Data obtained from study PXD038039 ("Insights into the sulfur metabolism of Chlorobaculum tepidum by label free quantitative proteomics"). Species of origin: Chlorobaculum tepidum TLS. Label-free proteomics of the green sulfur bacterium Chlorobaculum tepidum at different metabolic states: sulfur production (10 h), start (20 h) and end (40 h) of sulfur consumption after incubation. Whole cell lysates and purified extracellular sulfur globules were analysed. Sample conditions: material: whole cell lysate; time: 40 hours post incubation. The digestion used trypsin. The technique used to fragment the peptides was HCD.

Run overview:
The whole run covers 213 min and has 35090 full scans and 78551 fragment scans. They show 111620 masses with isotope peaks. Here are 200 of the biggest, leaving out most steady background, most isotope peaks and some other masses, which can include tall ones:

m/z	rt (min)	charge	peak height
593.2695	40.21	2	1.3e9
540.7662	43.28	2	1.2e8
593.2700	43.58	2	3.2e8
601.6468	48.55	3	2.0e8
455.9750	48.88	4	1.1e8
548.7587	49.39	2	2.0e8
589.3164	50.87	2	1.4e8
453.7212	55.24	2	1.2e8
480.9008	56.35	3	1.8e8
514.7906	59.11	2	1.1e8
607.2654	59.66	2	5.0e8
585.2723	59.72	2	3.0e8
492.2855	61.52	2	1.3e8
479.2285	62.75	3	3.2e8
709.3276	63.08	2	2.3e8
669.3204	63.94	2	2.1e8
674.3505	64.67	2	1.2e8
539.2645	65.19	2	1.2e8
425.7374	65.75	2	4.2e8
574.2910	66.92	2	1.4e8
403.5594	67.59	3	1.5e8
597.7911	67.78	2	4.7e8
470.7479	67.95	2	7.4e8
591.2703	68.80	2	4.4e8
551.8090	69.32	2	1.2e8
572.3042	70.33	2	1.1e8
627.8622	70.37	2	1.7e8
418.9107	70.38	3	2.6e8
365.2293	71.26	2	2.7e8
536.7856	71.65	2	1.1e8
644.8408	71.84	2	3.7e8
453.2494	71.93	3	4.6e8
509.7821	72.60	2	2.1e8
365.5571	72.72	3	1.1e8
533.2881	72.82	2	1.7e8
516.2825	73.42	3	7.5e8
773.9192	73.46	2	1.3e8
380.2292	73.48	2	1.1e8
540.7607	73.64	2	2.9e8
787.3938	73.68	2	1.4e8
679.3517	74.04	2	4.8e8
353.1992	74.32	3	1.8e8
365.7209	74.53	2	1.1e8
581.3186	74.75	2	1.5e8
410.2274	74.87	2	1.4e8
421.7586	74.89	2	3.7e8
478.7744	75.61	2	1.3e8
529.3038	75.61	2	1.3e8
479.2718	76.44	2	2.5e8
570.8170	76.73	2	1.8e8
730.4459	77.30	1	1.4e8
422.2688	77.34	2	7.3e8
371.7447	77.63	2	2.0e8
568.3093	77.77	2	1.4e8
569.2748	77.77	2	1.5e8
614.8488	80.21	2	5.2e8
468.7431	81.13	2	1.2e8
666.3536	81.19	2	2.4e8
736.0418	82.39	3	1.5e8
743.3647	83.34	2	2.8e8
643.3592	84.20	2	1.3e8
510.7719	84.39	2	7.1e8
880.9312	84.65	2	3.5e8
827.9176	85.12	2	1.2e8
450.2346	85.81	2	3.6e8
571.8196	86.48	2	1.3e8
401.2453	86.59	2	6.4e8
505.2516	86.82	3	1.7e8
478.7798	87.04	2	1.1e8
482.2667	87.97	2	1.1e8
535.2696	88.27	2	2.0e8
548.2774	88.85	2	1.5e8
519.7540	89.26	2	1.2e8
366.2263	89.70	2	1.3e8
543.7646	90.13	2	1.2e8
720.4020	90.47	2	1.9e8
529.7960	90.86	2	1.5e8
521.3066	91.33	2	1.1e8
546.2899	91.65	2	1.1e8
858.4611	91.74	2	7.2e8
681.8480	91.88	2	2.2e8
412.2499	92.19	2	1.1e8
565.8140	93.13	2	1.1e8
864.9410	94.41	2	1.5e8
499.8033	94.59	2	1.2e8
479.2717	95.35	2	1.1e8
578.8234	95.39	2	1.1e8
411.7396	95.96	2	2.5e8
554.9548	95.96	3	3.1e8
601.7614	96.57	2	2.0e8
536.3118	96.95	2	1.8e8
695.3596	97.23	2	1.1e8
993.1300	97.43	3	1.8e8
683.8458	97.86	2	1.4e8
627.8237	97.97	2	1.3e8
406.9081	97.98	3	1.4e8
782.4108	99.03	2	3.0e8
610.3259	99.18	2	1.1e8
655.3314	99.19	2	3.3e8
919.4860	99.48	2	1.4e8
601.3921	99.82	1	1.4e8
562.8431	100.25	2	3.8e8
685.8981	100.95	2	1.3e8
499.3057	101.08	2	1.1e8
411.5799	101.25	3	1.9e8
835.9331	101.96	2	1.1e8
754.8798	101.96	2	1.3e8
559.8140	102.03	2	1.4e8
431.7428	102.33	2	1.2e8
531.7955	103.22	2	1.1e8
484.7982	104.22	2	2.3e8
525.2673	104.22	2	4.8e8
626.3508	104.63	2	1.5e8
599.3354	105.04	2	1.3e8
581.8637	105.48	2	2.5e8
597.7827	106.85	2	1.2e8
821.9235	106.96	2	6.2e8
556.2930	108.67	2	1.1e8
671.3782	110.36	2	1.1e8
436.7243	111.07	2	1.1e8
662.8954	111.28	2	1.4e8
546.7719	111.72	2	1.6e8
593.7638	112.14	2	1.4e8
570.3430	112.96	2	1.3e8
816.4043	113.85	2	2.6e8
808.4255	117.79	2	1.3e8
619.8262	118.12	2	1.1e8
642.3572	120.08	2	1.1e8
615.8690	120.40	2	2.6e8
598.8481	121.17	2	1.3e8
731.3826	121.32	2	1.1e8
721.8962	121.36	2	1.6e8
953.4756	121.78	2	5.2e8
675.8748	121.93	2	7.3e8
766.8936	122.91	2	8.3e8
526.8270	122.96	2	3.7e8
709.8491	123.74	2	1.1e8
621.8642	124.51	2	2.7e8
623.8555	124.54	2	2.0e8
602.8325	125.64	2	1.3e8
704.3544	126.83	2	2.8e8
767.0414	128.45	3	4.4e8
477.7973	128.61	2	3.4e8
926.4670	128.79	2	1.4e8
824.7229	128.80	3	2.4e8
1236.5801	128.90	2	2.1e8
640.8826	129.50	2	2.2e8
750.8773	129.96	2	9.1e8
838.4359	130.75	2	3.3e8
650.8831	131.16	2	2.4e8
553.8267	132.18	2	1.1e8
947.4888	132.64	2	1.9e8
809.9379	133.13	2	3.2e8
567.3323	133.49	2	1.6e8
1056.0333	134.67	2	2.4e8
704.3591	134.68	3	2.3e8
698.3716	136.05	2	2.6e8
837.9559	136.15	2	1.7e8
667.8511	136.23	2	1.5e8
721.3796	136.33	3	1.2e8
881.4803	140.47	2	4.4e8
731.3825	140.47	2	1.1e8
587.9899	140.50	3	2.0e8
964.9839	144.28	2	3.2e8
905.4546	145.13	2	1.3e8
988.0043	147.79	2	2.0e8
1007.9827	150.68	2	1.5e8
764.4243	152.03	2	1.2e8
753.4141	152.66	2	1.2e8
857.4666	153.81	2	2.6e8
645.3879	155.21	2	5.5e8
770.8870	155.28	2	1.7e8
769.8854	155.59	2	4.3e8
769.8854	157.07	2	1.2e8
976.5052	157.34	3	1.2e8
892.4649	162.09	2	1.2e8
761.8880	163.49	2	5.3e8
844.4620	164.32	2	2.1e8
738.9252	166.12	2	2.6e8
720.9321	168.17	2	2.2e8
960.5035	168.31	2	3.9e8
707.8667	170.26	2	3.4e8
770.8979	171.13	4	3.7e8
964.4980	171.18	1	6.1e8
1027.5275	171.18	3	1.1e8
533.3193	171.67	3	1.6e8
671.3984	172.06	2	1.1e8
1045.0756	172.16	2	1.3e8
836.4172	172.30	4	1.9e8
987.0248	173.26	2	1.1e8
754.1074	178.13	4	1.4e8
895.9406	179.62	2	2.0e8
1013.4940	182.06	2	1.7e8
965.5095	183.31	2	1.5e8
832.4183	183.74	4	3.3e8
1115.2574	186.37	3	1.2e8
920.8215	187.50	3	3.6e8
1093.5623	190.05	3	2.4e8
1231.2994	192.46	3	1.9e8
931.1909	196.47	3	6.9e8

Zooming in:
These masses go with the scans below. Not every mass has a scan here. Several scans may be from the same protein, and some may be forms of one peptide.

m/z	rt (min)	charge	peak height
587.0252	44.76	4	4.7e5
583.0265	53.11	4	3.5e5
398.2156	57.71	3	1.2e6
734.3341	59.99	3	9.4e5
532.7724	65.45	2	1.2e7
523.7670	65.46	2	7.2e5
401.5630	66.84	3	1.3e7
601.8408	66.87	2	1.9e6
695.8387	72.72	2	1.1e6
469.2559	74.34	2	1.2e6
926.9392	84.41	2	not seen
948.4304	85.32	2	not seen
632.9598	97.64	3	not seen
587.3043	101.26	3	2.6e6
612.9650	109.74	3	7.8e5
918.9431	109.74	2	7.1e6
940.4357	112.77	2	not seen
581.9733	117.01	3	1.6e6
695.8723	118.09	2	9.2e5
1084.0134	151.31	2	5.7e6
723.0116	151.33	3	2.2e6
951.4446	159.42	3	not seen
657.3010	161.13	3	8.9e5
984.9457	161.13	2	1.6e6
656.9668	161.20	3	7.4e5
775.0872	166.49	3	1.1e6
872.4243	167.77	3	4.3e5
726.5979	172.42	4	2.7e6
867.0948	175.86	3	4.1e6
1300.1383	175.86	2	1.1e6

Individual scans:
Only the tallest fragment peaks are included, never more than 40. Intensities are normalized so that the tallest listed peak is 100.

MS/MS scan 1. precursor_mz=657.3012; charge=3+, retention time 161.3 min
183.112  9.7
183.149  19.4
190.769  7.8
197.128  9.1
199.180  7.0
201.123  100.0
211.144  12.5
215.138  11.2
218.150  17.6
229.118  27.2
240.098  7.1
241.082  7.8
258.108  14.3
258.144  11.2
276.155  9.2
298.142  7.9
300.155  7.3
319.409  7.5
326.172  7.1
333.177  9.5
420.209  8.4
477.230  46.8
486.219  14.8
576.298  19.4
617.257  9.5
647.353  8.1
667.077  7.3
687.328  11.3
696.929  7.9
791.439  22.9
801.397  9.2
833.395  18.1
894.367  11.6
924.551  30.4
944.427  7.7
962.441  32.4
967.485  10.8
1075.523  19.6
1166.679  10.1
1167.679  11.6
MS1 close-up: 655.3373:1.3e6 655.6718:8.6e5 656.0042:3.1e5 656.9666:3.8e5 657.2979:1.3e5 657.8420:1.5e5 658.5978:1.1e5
Fragment annotation: y_2 +AK = 218.150; y_3 +D = 333.177; y_4 +S = 420.209; y_5 +G = 477.230; y_6 +V = 576.298; y_8 +EQ = 833.395; y_9 +E = 962.441; y_10 +I = 1075.523; b_2 +DI = 229.118; b_3 +A = 300.155; b_5 +DA = 486.219; b_6 +M = 617.257; b_8 +NY = 894.367; y_7-NH3 = 687.328; y_9-H2O = 944.427; a_2 = 201.123; int(EQ-H2O) = 240.098; int(EQ) = 258.108
Candidates:
#1 DIADAMNYIEEQVGSDAK as its M+1 isotope [99%]

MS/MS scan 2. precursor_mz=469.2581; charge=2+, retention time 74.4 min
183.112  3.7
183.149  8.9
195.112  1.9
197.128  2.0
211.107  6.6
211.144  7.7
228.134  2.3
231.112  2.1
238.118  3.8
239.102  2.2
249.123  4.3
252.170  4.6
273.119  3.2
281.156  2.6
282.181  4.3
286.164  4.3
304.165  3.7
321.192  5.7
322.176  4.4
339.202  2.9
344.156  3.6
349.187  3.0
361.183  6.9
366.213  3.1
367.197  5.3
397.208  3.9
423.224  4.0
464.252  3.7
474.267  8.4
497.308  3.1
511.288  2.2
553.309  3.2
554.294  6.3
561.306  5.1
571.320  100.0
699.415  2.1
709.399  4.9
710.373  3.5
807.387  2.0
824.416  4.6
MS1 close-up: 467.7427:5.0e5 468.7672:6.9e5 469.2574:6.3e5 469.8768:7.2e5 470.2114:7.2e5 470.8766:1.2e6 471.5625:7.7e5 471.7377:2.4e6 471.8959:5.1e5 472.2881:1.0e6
Fragment annotation: b_4 = 561.306; b_4++ = 281.156
Candidates:
#1 KFRETEK [60%]

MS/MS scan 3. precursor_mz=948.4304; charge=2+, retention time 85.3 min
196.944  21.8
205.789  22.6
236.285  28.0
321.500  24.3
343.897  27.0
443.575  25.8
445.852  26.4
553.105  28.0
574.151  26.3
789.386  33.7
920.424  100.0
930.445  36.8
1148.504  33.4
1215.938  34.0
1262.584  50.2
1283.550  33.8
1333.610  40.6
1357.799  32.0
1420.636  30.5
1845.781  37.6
Fragment annotation: y_9 = 789.386; y_10 +M = 920.424; y_14 = 1262.584; y_15 +A = 1333.610; y_16 +S = 1420.636
Candidates:
#1 SIM[Oxidation]QSAGDAVMGSAAAAGER [90%]

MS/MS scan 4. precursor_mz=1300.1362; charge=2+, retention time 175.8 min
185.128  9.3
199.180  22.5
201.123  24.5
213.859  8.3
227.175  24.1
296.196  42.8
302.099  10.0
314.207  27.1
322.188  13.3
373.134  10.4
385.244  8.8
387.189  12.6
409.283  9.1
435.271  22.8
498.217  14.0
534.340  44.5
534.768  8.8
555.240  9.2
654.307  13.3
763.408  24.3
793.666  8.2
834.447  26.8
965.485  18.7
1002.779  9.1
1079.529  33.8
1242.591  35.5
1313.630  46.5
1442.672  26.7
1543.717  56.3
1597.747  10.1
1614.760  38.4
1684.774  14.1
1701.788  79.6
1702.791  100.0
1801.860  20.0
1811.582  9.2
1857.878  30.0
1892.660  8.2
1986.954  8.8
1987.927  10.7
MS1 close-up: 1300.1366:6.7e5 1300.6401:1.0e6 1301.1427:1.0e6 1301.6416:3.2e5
Fragment annotation: y_2 +FR = 322.188; y_3 +L = 435.271; y_4 +V = 534.340; y_6 +ND = 763.408; y_7 +A = 834.447; y_8 +M = 965.485; y_9 +N = 1079.529; y_10 +Y = 1242.591; y_11 +A = 1313.630; y_12 +E = 1442.672; y_13 +T = 1543.717; y_14 +A = 1614.760; y_15 +S = 1701.788; y_17 +GV = 1857.878; b_2 +IL = 227.175; b_3 +S = 314.207; y_15-NH3 = 1684.774; b_3-H2O = 296.196; b_4-H2O = 409.283; a_2 = 199.180; int(IA) = 185.128; int(LS) = 201.123; int(DEG) = 302.099; int(ADEG) = 373.134; int(LSIA) = 385.244; int(SIAD) = 387.189; y_15 isotope = 1702.791
Candidates:
#1 ILSIADEGVSATEAYNMANDVLFR [99%]

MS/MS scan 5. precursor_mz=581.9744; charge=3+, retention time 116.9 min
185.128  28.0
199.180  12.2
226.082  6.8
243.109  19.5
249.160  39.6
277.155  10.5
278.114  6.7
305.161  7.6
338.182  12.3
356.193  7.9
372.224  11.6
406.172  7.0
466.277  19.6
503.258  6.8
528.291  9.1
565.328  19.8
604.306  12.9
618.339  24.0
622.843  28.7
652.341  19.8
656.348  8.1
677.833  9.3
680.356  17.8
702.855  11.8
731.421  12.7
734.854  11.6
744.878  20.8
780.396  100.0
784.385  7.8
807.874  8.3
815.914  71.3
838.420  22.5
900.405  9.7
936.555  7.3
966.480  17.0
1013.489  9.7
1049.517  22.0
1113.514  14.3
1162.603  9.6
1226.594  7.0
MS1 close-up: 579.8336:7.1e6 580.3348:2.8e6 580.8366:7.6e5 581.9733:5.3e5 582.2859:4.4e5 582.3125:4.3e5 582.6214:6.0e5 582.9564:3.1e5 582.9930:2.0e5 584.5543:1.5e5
Fragment annotation: y_5 = 618.339; y_6 +I = 731.421; y_9++ +REL = 565.328; y_10++ +D = 622.843; y_11++ +D = 680.356; y_12++ +E = 744.878; y_13++ +A = 780.396; y_14++ +A = 815.914; b_2 +LA = 185.128; b_8 = 900.405; b_9 +L = 1013.489
Candidates:
#1 LAAEDDRELIAMQLR [99%]
Probably co-isolated: IYNQLM[Oxidation]QWADKYR [z=3] - b_2 = 277.155; y_2 = 338.182; y_3 = 466.277; y_5 = 652.341; y_6 = 838.420; y_7 = 966.480; y_8 = 1113.514; y_9 = 1226.594

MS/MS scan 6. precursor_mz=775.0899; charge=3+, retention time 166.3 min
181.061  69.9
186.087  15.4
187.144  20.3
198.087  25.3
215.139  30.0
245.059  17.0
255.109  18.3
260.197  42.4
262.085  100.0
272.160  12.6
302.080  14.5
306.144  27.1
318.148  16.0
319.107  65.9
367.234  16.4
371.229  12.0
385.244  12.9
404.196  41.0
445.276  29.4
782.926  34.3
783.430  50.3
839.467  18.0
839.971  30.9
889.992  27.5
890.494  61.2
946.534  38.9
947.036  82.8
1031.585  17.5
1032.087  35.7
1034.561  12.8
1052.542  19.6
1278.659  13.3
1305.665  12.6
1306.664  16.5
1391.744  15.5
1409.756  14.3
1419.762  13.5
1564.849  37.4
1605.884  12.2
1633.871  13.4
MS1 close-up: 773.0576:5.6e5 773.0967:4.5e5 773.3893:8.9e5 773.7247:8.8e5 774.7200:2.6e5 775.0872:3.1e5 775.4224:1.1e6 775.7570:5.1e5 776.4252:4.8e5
Fragment annotation: y_2 +IK = 260.197; y_4 +GQ = 445.276; y_9 = 1052.542; y_14 = 1564.849; y_14++ = 782.926; y_15++ +I = 839.467; y_16++ +T = 889.992; y_17++ +L = 946.534; y_19++ +GI = 1031.585; b_2 +NM[Oxidation] = 262.085; b_3 +G = 319.107; y_3-NH3 = 371.229; b_2-CH4SO = 198.087; b_2-NH3 = 245.059; b_3-CH4SO = 255.109; b_3-NH3 = 302.080; int(GQ) = 186.087; int(LT-CO) = 187.144; int(LT) = 215.139; int(TIG) = 272.160; int(M[Oxidation]GI) = 318.148; int(GILT) = 385.244; y_14++ isotope = 783.430; y_15++ isotope = 839.971; y_17++ isotope = 947.036; y_19++ isotope = 1032.087
Candidates:
#1 NM[Oxidation]GILTIGVVTRPFSFEGQIK [90%]

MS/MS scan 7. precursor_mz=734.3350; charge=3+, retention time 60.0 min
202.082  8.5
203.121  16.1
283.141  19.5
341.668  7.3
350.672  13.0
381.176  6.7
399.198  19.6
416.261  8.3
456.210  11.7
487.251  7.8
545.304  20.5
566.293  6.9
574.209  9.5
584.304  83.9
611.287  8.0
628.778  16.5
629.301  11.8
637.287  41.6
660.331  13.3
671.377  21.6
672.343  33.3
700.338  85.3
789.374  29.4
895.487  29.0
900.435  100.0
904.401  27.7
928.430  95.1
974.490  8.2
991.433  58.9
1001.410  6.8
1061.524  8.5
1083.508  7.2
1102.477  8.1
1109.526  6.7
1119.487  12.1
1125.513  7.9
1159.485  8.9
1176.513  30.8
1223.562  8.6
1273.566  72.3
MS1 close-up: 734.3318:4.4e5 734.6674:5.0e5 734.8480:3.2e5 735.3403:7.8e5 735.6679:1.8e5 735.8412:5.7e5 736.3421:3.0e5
Fragment annotation: y_3 +QIR = 416.261; y_4 +E = 545.304; y_5 +D = 660.331; y_6 +E = 789.374; y_7 +D = 904.401; y_8 +S = 991.433; y_9 +Q = 1119.487; y_10 +G = 1176.513; y_11 +P = 1273.566; y_11++ = 637.287; b_7 = 629.301; b_8 +A = 700.338; b_8++ = 350.672; b_9++ +P = 399.198; b_10 +M = 928.430; y_10-NH3 = 1159.485; y_11-NH3++ = 628.778; b_7-H2O = 611.287; b_8-H2O++ = 341.668; b_10-NH3++ = 456.210; a_8 = 672.343; a_10 = 900.435; int(SGG) = 202.082; int(PGQ) = 283.141
Candidates:
#1 SRPSGGSAPMPGQSDEDEQIR [99%]

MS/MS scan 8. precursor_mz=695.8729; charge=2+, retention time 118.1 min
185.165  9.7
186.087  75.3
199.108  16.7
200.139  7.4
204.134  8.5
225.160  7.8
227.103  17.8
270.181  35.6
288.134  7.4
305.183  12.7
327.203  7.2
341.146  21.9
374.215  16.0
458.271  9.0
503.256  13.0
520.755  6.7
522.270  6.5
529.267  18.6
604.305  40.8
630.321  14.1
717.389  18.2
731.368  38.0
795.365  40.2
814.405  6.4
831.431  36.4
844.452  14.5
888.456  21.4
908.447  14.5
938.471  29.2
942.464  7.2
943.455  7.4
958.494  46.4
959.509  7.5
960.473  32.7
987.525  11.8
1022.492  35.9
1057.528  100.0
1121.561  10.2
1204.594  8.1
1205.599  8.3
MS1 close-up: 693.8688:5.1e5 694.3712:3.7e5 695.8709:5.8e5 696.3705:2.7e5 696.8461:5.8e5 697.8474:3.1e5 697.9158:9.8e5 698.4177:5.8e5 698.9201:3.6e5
Fragment annotation: y_4 = 522.270; y_7 +TGD = 795.365; y_8 +I = 908.447; y_9 +N = 1022.492; y_10 +V = 1121.561; b_3 +GVL = 270.181; y_4-CH4SO = 458.271; y_6-CH4SO = 630.321; y_7-CH4SO = 731.368; y_8-CH4SO = 844.452; y_9-CH4SO = 958.494
Candidates:
#1 GVLVNITGDVTM[Oxidation]R [90%]

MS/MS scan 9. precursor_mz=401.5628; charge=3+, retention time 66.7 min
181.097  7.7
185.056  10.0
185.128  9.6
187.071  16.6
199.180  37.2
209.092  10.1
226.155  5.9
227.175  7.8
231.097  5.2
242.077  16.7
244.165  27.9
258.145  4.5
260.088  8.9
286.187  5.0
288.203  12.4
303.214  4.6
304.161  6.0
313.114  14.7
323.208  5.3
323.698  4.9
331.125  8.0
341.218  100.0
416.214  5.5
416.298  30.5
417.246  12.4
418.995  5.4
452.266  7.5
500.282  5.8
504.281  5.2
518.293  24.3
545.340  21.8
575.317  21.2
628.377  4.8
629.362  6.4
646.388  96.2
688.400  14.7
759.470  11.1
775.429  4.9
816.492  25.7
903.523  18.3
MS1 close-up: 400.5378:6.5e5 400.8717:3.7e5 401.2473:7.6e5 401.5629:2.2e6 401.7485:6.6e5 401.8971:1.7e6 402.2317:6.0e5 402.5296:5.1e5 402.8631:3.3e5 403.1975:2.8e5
Fragment annotation: y_2 +RK = 303.214; y_3 +L = 416.298; y_4 +E = 545.340; y_5 +T = 646.388; y_5++ = 323.698; y_6 +I = 759.470; y_7 +G = 816.492; y_8 +S = 903.523; y_8++ = 452.266; b_2 +IA = 185.128; y_2-NH3 = 286.187; y_5-H2O = 628.377; y_5-NH3 = 629.362; int(DSG-H2O) = 242.077; int(SGI) = 258.145; int(DSG) = 260.088; int(ADSG) = 331.125; int(TELR) = 500.282
Candidates:
#1 IADSGITELRK [99%]

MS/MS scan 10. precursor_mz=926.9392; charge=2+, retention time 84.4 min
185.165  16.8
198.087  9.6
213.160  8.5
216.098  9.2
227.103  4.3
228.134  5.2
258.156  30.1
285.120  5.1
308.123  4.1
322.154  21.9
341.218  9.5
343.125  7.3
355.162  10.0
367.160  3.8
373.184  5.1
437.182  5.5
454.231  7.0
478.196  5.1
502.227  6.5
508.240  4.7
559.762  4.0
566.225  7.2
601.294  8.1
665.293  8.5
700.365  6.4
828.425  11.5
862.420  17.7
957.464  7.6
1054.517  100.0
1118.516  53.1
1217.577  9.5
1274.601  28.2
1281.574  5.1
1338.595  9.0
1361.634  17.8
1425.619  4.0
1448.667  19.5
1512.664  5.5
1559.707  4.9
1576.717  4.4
Fragment annotation: y_2 +M[Oxidation]R = 322.154; y_3 +D = 437.182; y_4 +E = 566.225; y_5 +V = 665.293; y_9 = 1118.516; y_9++ = 559.762; y_10 +Y = 1281.574; y_11 +G = 1338.595; y_12 +S = 1425.619; y_13 +S = 1512.664; b_2 +LV = 213.160; b_3 +Q = 341.218; y_2-CH4SO = 258.156; y_3-CH4SO = 373.184; y_5-CH4SO = 601.294; y_6-CH4SO = 700.365; y_7-CH4SO = 828.425; y_8-CH4SO = 957.464; y_8-H2O++ = 502.227; y_9-CH4SO = 1054.517; y_10-CH4SO = 1217.577; y_11-CH4SO = 1274.601; y_12-CH4SO = 1361.634; y_13-CH4SO = 1448.667; y_14-CH4SO = 1576.717; a_2 = 185.165; int(SGY) = 308.123; int(PEQ) = 355.162; int(PEQV) = 454.231
Candidates:
#1 LVQSSGYPEQVVEDM[Oxidation]R [99%]

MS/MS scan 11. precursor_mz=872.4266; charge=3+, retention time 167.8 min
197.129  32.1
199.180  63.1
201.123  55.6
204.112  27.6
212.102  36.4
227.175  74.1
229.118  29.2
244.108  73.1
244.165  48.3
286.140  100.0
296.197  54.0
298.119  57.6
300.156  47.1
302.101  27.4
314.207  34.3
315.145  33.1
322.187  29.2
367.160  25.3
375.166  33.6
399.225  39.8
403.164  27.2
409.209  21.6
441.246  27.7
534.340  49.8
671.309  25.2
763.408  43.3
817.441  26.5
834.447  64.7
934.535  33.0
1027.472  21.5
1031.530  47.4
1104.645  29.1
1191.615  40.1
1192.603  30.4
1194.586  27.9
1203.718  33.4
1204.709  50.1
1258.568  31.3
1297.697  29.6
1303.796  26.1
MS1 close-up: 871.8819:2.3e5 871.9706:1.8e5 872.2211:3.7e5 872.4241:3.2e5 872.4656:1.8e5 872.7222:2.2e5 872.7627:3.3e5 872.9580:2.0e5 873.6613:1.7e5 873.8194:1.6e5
Relative to scan 4, this peptide measures about 16.00 Da heavier. Shared peaks include scan 4's b_2, b_3, y_2, y_4, y_6 and y_7.
Fragment annotation: y_2 +FR = 322.187; y_4 +VL = 534.340; y_6 +ND = 763.408; y_7 +A = 834.447; b_2 +IL = 227.175; b_3 +S = 314.207; y_7-NH3++ = 409.209; y_9-CH4SO = 1031.530; y_10-CH4SO = 1194.586; b_3-H2O = 296.197; a_2 = 199.180; int(EGV) = 286.140; int(IAD) = 300.156; int(DEG) = 302.101
Candidates:
#1 ILSIADEGVSATEAYNM[Oxidation]ANDVLFR [90%]

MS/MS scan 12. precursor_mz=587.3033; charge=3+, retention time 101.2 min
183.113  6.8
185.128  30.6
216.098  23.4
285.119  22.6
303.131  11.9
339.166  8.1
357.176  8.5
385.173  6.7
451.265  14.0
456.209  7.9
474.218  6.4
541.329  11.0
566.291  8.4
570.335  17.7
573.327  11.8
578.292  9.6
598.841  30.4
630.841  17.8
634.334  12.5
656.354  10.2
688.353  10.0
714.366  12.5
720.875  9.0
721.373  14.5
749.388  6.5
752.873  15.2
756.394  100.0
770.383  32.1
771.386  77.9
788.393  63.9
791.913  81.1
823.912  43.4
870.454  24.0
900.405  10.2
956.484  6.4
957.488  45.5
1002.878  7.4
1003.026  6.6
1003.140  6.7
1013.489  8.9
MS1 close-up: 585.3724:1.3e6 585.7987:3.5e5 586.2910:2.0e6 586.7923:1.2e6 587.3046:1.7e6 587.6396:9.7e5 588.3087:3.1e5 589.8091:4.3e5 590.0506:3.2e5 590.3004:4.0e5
Compared with scan 5, this peptide measures about 15.99 Da heavier. Recurring here: that scan's b_2, b_8 and b_9. Shifted by that mass, divided by the ion's charge: that scan's y_5 to 634.334, y_9++ to 573.327, y_10++ to 630.841, y_11++ to 688.353, y_12++ to 752.873.
Fragment annotation: y_5 = 634.334; y_9++ = 573.327; y_10++ +D = 630.841; y_11++ +D = 688.353; y_12++ +E = 752.873; y_13++ +A = 788.393; y_14++ +A = 823.912; b_2 +LA = 185.128; b_8 = 900.405; b_9 +L = 1013.489; y_5-CH4SO = 570.335; y_9-CH4SO++ = 541.329; y_10-CH4SO++ = 598.841; y_11-CH4SO++ = 656.354; y_12-CH4SO++ = 720.875; y_13-CH4SO++ = 756.394; y_14-CH4SO++ = 791.913; y_12-CH4SO++ isotope = 721.373
Candidates:
#1 LAAEDDRELIAM[Oxidation]QLR [99%]
Probably co-isolated: TNSVGFDYLR [z=2] - b_2 = 216.098; b_3 = 303.131; y_3 = 451.265; y_4 = 566.291; y_6 = 770.383; y_8 = 956.484

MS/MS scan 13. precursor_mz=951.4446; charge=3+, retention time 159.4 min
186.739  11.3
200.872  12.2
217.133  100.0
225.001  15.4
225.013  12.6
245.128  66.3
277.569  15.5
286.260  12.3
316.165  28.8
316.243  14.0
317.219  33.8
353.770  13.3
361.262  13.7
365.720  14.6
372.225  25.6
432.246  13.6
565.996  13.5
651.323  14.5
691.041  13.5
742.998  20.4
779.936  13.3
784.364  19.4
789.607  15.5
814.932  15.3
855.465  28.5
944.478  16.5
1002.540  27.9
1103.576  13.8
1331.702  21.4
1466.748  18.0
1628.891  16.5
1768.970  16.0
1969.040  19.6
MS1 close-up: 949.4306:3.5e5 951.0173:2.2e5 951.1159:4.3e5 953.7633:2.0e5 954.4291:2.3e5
Fragment annotation: none
Candidates: unassigned

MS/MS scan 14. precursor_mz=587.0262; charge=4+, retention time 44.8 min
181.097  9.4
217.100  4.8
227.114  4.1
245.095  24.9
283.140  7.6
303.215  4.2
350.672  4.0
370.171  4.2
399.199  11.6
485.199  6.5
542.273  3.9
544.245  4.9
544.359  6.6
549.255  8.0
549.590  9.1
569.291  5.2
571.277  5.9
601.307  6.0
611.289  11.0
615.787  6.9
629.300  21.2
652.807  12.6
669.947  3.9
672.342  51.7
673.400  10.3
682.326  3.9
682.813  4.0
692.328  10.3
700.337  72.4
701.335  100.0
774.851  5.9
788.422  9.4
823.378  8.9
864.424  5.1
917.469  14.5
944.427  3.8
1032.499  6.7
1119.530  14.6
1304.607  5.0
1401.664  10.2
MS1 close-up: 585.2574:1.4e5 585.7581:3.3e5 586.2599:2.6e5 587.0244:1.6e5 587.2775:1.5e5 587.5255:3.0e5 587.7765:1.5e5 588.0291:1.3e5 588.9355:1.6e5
Compared with scan 7, the neutral mass is about 144.09 Da heavier. Recurring here: that scan's b_7, b_8, b_8++ and b_9++.
Fragment annotation: y_2 +RK = 303.215; y_4 +QI = 544.359; y_5 +E = 673.400; y_6 +D = 788.422; y_7 +E = 917.469; y_8 +D = 1032.499; y_9 +S = 1119.530; y_11 +GQ = 1304.607; y_11++ = 652.807; y_12 +P = 1401.664; y_12++ = 701.335; y_13++ +M[Oxidation] = 774.851; y_14++ +P = 823.378; y_14+++ = 549.255; b_6 = 542.273; b_7 +S = 629.300; b_8 +A = 700.337; b_8++ = 350.672; b_9++ +P = 399.199; b_10 +M[Oxidation] = 944.427; y_10-NH3++ = 615.787; y_12-H2O++ = 692.328; b_2-NH3 = 227.114; b_7-H2O = 611.289; b_8-H2O = 682.326; a_7 = 601.307; a_8 = 672.342; int(PM[Oxidation]-CO) = 217.100; int(PM[Oxidation]) = 245.095; int(PGQ) = 283.140; int(PGQS) = 370.171; int(PGQSD) = 485.199; y_14+++ isotope = 549.590
Candidates:
#1 SRPSGGSAPM[Oxidation]PGQSDEDEQIRK [99%]

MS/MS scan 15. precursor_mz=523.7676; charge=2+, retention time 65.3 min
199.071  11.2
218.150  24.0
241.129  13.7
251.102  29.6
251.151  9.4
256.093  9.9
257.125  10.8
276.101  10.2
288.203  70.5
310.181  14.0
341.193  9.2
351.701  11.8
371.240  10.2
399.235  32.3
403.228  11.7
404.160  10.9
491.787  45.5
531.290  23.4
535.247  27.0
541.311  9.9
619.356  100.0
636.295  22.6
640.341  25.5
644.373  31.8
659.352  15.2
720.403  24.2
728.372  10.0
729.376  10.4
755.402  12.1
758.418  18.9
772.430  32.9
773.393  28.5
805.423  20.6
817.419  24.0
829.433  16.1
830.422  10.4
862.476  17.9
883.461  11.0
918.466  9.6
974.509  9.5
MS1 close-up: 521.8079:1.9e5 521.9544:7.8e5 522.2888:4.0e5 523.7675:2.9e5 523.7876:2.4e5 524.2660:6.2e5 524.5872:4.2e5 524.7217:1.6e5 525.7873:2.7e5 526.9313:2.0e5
Fragment annotation: y_2 +LR = 288.203; y_5 +PAY = 619.356; y_5++ = 310.181; y_6 +T = 720.403; y_7 +D[Dehydrated] = 817.419; y_8 +T = 918.466; y_6-H2O++ = 351.701
Candidates:
#1 GATD[Dehydrated]TPAYLR [80%]

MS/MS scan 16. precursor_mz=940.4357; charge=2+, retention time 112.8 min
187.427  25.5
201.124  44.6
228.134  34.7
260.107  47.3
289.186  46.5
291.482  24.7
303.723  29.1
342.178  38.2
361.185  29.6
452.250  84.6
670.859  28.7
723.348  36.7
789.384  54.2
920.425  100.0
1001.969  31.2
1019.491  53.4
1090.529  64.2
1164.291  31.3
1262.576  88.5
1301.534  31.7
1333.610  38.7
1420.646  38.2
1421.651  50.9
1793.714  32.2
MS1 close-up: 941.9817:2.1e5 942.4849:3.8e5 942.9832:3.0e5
Compared with scan 3, the neutral mass is about 15.99 Da lighter. The peaks in common include that scan's y_9, y_10, y_14, y_15 and y_16.
Fragment annotation: y_3 +GER = 361.185; y_9 = 789.384; y_10 +M = 920.425; y_11 +V = 1019.491; y_12 +A = 1090.529; y_14 +GD = 1262.576; y_15 +A = 1333.610; y_16 +S = 1420.646; b_2 +SI = 201.124; int(MQ) = 260.107; y_16 isotope = 1421.651
Candidates:
#1 SIMQSAGDAVMGSAAAAGER [90%]

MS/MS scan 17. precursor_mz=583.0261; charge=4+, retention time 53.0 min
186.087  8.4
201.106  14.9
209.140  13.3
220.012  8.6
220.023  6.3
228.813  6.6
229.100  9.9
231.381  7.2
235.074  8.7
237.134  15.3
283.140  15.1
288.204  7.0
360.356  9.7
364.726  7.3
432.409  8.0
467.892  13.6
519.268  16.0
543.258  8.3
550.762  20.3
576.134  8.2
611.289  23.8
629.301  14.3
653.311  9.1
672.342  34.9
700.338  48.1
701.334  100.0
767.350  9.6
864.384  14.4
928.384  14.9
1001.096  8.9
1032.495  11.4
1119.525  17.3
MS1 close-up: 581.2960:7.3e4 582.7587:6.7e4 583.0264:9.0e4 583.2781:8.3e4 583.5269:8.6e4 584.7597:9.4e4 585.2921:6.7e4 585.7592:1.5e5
Relative to scan 14, the neutral mass is about 16.00 Da lighter. The peaks in common include scan 14's b_7, b_8, y_8, y_9 and y_12++.
Fragment annotation: y_8 = 1032.495; y_9 +S = 1119.525; y_12++ +PGQ = 701.334; y_12+++ = 467.892; b_7 = 629.301; b_8 +A = 700.338; b_7-H2O = 611.289; a_8 = 672.342; int(GQ) = 186.087; int(PM-CO) = 201.106; int(PM) = 229.100; int(PGQ) = 283.140
Candidates:
#1 SRPSGGSAPMPGQSDEDEQIRK [60%]

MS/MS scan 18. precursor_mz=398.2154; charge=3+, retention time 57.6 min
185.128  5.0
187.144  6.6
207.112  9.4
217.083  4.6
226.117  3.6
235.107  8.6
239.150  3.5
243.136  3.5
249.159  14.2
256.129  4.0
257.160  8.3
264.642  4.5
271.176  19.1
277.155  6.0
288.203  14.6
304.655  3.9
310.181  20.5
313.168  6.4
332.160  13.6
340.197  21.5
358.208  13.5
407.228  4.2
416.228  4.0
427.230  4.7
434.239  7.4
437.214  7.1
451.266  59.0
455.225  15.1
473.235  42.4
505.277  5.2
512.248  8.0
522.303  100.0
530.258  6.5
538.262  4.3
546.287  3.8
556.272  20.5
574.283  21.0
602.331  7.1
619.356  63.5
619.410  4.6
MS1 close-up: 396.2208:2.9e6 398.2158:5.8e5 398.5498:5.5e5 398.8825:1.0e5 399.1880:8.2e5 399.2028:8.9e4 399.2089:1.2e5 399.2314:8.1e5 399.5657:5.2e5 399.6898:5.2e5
Fragment annotation: y_2 +LR = 288.203; y_3 +Y = 451.266; y_4 +A = 522.303; y_5 +P = 619.356; y_5++ = 310.181; b_3 +KGA = 257.160; b_4 +T = 358.208; b_5 +D = 473.235; b_6 +T = 574.283; y_2-NH3 = 271.176; y_3-NH3 = 434.239; y_4-NH3 = 505.277; y_5-NH3 = 602.331; b_3-H2O = 239.150; b_4-H2O = 340.197; b_5-H2O = 455.225; b_6-H2O = 556.272; a_6 = 546.287; int(AY-CO) = 207.112; int(TD) = 217.083; int(AY) = 235.107; int(YL-CO) = 249.159; int(YL) = 277.155; int(PAY) = 332.160
Candidates:
#1 KGATDTPAYLR [99%]

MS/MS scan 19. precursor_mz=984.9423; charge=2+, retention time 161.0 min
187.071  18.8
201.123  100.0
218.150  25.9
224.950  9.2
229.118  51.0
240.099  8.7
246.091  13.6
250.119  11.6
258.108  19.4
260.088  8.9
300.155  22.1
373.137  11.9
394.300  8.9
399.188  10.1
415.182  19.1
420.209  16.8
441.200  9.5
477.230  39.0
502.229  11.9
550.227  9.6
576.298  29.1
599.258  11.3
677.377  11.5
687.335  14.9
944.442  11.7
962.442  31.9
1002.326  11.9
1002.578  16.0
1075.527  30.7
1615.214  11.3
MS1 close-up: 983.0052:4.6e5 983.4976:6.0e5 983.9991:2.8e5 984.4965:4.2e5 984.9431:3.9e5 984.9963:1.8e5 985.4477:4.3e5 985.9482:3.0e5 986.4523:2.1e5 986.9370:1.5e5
Fragment annotation: y_2 +AK = 218.150; y_4 +SD = 420.209; y_5 +G = 477.230; y_6 +V = 576.298; y_9 +EEQ = 962.442; y_10 +I = 1075.527; b_2 +DI = 229.118; b_3 +A = 300.155; b_4 +D = 415.182; y_7-NH3 = 687.335; a_2 = 201.123; int(AD) = 187.071; int(EQ-H2O) = 240.099; int(MN) = 246.091; int(EQ) = 258.108; int(GSD) = 260.088
Candidates:
#1 DIADAMNYIEEQVGSDAK [99%]

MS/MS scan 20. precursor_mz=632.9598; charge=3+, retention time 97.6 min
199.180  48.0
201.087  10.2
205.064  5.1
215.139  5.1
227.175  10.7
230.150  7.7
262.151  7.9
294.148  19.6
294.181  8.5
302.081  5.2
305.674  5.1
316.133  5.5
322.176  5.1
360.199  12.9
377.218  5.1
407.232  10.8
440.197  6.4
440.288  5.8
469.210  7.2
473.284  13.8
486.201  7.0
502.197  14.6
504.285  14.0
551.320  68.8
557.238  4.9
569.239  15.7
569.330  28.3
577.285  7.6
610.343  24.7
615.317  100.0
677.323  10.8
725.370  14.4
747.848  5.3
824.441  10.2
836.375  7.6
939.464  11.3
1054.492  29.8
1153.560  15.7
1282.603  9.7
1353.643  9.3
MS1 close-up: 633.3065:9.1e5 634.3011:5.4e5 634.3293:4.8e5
Fragment annotation: none
Candidates: unidentified

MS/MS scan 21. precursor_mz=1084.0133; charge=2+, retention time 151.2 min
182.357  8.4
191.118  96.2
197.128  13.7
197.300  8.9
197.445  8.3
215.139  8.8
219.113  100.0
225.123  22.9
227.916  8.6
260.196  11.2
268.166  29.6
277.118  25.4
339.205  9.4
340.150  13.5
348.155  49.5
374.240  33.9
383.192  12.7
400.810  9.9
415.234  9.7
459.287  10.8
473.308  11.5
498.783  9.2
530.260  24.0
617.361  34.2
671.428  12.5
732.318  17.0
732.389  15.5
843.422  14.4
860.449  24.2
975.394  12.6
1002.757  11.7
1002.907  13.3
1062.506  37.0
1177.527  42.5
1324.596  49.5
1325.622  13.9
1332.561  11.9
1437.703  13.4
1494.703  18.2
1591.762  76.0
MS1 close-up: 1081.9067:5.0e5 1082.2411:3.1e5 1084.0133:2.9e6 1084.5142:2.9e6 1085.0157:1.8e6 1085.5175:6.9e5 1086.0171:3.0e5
Fragment annotation: y_2 +IK = 260.196; y_3 +N = 374.240; y_4 +V = 473.308; y_6 +SG = 617.361; y_7 +D = 732.389; y_8 +Q = 860.449; y_10 +SD = 1062.506; y_11 +D = 1177.527; y_12 +F = 1324.596; y_14 +GL = 1494.703; y_15 +P = 1591.762; b_2 +AF = 219.113; b_3 +E = 348.155; b_8 = 843.422; a_2 = 191.118; int(PGL) = 268.166; int(FE) = 277.118; int(LDPG) = 383.192; int(PGLF) = 415.234; int(PGLFD) = 530.260
Candidates:
#1 AFELDPGLFDSDQDSGVNIK [99%]

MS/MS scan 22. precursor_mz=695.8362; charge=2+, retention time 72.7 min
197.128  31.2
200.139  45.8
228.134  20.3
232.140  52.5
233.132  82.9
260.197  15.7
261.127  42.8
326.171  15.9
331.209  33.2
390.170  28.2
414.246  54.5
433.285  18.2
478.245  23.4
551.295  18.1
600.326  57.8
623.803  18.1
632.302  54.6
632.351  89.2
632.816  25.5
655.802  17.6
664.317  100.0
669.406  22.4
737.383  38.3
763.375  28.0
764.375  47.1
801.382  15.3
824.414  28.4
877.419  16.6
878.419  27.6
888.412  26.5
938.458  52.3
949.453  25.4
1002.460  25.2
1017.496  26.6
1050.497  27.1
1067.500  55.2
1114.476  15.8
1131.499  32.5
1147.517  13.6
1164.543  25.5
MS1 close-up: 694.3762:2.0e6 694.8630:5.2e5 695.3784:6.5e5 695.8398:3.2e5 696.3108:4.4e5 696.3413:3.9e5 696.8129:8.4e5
Fragment annotation: y_4 = 551.295; y_6 +PD = 763.375; y_7 +N = 877.419; b_2 +NL = 228.134; a_2 = 200.139
Candidates:
#1 NLNTANPDQFTR [90%]

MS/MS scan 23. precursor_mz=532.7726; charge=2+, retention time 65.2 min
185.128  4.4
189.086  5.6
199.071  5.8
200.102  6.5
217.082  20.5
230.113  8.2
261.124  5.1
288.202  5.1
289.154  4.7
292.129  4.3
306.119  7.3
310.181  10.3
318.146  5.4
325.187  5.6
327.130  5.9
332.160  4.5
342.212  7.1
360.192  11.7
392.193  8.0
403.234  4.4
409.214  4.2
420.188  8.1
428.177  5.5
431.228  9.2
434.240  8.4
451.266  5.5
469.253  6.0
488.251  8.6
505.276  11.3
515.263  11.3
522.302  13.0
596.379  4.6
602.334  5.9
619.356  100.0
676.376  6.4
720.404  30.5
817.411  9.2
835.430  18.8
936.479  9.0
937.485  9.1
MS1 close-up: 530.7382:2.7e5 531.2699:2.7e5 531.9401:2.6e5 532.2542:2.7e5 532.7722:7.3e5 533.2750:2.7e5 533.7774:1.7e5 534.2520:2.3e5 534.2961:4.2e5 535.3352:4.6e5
Compared with scan 18, the neutral mass is about 128.09 Da lighter. The peaks in common include scan 18's y_2, y_3, y_4, y_5 and y_5++. Shifted by that mass: scan 18's b_4 to 230.113 (b_3 here).
Fragment annotation: y_2 +LR = 288.202; y_3 +Y = 451.266; y_4 +A = 522.302; y_5 +P = 619.356; y_5++ = 310.181; y_6 +T = 720.404; y_7 +D = 835.430; y_8 +T = 936.479; b_3 +GAT = 230.113; y_3-NH3 = 434.240; y_4-NH3 = 505.276; y_5-NH3 = 602.334; y_7-H2O++ = 409.214; b_4-H2O = 327.130; b_5-H2O = 428.177; int(TD-CO) = 189.086; int(TD-H2O) = 199.071; int(TD) = 217.082; int(PAY) = 332.160; y_8 isotope = 937.485
Candidates:
#1 GATDTPAYLR [99%]

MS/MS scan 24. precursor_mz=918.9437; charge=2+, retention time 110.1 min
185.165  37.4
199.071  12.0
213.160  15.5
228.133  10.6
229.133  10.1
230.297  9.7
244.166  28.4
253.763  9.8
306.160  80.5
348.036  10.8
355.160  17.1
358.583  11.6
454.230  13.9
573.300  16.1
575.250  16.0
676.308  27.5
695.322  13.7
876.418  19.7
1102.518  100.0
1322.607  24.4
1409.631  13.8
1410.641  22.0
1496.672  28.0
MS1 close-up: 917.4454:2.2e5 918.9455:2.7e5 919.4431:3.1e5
Compared with scan 10, the neutral mass is about 15.99 Da lighter. Recurring here: that scan's b_2. Moved by the same mass: scan 10's y_2 to 306.160, y_9 to 1102.518, y_11 to 1322.607, y_12 to 1409.631, y_13 to 1496.672.
Fragment annotation: y_2 +MR = 306.160; y_7 = 876.418; y_9 +PE = 1102.518; y_11 +GY = 1322.607; y_12 +S = 1409.631; y_13 +S = 1496.672; b_2 +LV = 213.160; a_2 = 185.165; int(VQ) = 228.133; int(PEQ) = 355.160; int(PEQV) = 454.230; y_12 isotope = 1410.641
Candidates:
#1 LVQSSGYPEQVVEDMR [90%]

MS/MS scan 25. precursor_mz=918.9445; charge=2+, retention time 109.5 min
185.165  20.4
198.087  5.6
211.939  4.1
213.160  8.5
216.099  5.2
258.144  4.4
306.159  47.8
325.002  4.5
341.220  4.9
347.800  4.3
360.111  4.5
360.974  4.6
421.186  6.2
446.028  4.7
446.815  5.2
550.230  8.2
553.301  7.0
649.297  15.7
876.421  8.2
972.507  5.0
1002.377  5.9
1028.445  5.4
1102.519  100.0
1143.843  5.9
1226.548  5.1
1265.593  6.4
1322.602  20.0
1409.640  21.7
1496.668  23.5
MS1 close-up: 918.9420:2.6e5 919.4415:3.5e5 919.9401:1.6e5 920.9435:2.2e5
The same precursor as scan 24. Shared peaks include scan 24's b_2, y_2, y_7, y_9, y_11, y_12 and y_13.
Fragment annotation: y_2 +MR = 306.159; y_3 +D = 421.186; y_4 +E = 550.230; y_5 +V = 649.297; y_7 +QV = 876.421; y_9 +PE = 1102.519; y_10 +Y = 1265.593; y_11 +G = 1322.602; y_12 +S = 1409.640; y_13 +S = 1496.668; b_2 +LV = 213.160; b_3 +Q = 341.220; a_2 = 185.165; int(QS-H2O) = 198.087; int(QS) = 216.099; int(PEQVV) = 553.301
Candidates:
#1 LVQSSGYPEQVVEDMR [99%]

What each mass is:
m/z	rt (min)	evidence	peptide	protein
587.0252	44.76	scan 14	SRPSGGSAPM[Oxidation]PGQSDEDEQIRK	ftsZ
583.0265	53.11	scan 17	SRPSGGSAPMPGQSDEDEQIRK (uncertain)	ftsZ, if the peptide is right
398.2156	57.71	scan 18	KGATDTPAYLR	ftsZ
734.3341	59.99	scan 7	SRPSGGSAPMPGQSDEDEQIR	ftsZ
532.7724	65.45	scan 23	GATDTPAYLR	ftsZ
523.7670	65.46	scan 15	GATD[Dehydrated]TPAYLR (uncertain)	ftsZ, if the peptide is right
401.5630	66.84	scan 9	IADSGITELRK	ftsZ
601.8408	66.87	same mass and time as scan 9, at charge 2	IADSGITELRK	ftsZ
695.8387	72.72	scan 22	NLNTANPDQFTR	NurA domain-containing protein (Q8KB75)
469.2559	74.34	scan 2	KFRETEK (uncertain)	NurA domain-containing protein (Q8KB75), if the peptide is right
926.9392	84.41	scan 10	LVQSSGYPEQVVEDM[Oxidation]R	ftsZ
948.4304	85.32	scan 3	SIM[Oxidation]QSAGDAVMGSAAAAGER	ftsZ
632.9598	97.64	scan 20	unknown	-
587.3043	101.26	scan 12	LAAEDDRELIAM[Oxidation]QLR	ftsZ
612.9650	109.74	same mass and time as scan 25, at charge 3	LVQSSGYPEQVVEDMR	ftsZ
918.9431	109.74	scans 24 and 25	LVQSSGYPEQVVEDMR	ftsZ
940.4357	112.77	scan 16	SIMQSAGDAVMGSAAAAGER	ftsZ
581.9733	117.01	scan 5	LAAEDDRELIAMQLR	ftsZ
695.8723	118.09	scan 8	GVLVNITGDVTM[Oxidation]R	ftsZ
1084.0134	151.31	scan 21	AFELDPGLFDSDQDSGVNIK	ftsZ
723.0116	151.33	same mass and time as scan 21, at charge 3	AFELDPGLFDSDQDSGVNIK	ftsZ
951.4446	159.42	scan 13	unknown	-
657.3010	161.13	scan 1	DIADAMNYIEEQVGSDAK as its M+1 isotope	ftsZ
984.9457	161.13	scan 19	DIADAMNYIEEQVGSDAK	ftsZ
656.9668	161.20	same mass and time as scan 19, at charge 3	DIADAMNYIEEQVGSDAK	ftsZ
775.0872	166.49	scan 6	NM[Oxidation]GILTIGVVTRPFSFEGQIK	ftsZ
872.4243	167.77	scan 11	ILSIADEGVSATEAYNM[Oxidation]ANDVLFR	ftsZ
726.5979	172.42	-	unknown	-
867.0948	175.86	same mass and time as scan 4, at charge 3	ILSIADEGVSATEAYNMANDVLFR	ftsZ
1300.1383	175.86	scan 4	ILSIADEGVSATEAYNMANDVLFR	ftsZ

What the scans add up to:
- Scans 1, 3, 4, 5, 6, 7, 8, 9, 10, 11, 12, 14, 16, 18, 19, 21, 23, 24 and 25: 13 peptides of Cell division protein FtsZ (ftsZ, Q8KGD8). These scans cover residues 2-21, 86-100, 129-149, 152-162, 175-198, 222-241, 266-296, 354-369 and 395-426 of its 434 residues. Scans 15 and 17 may belong here too.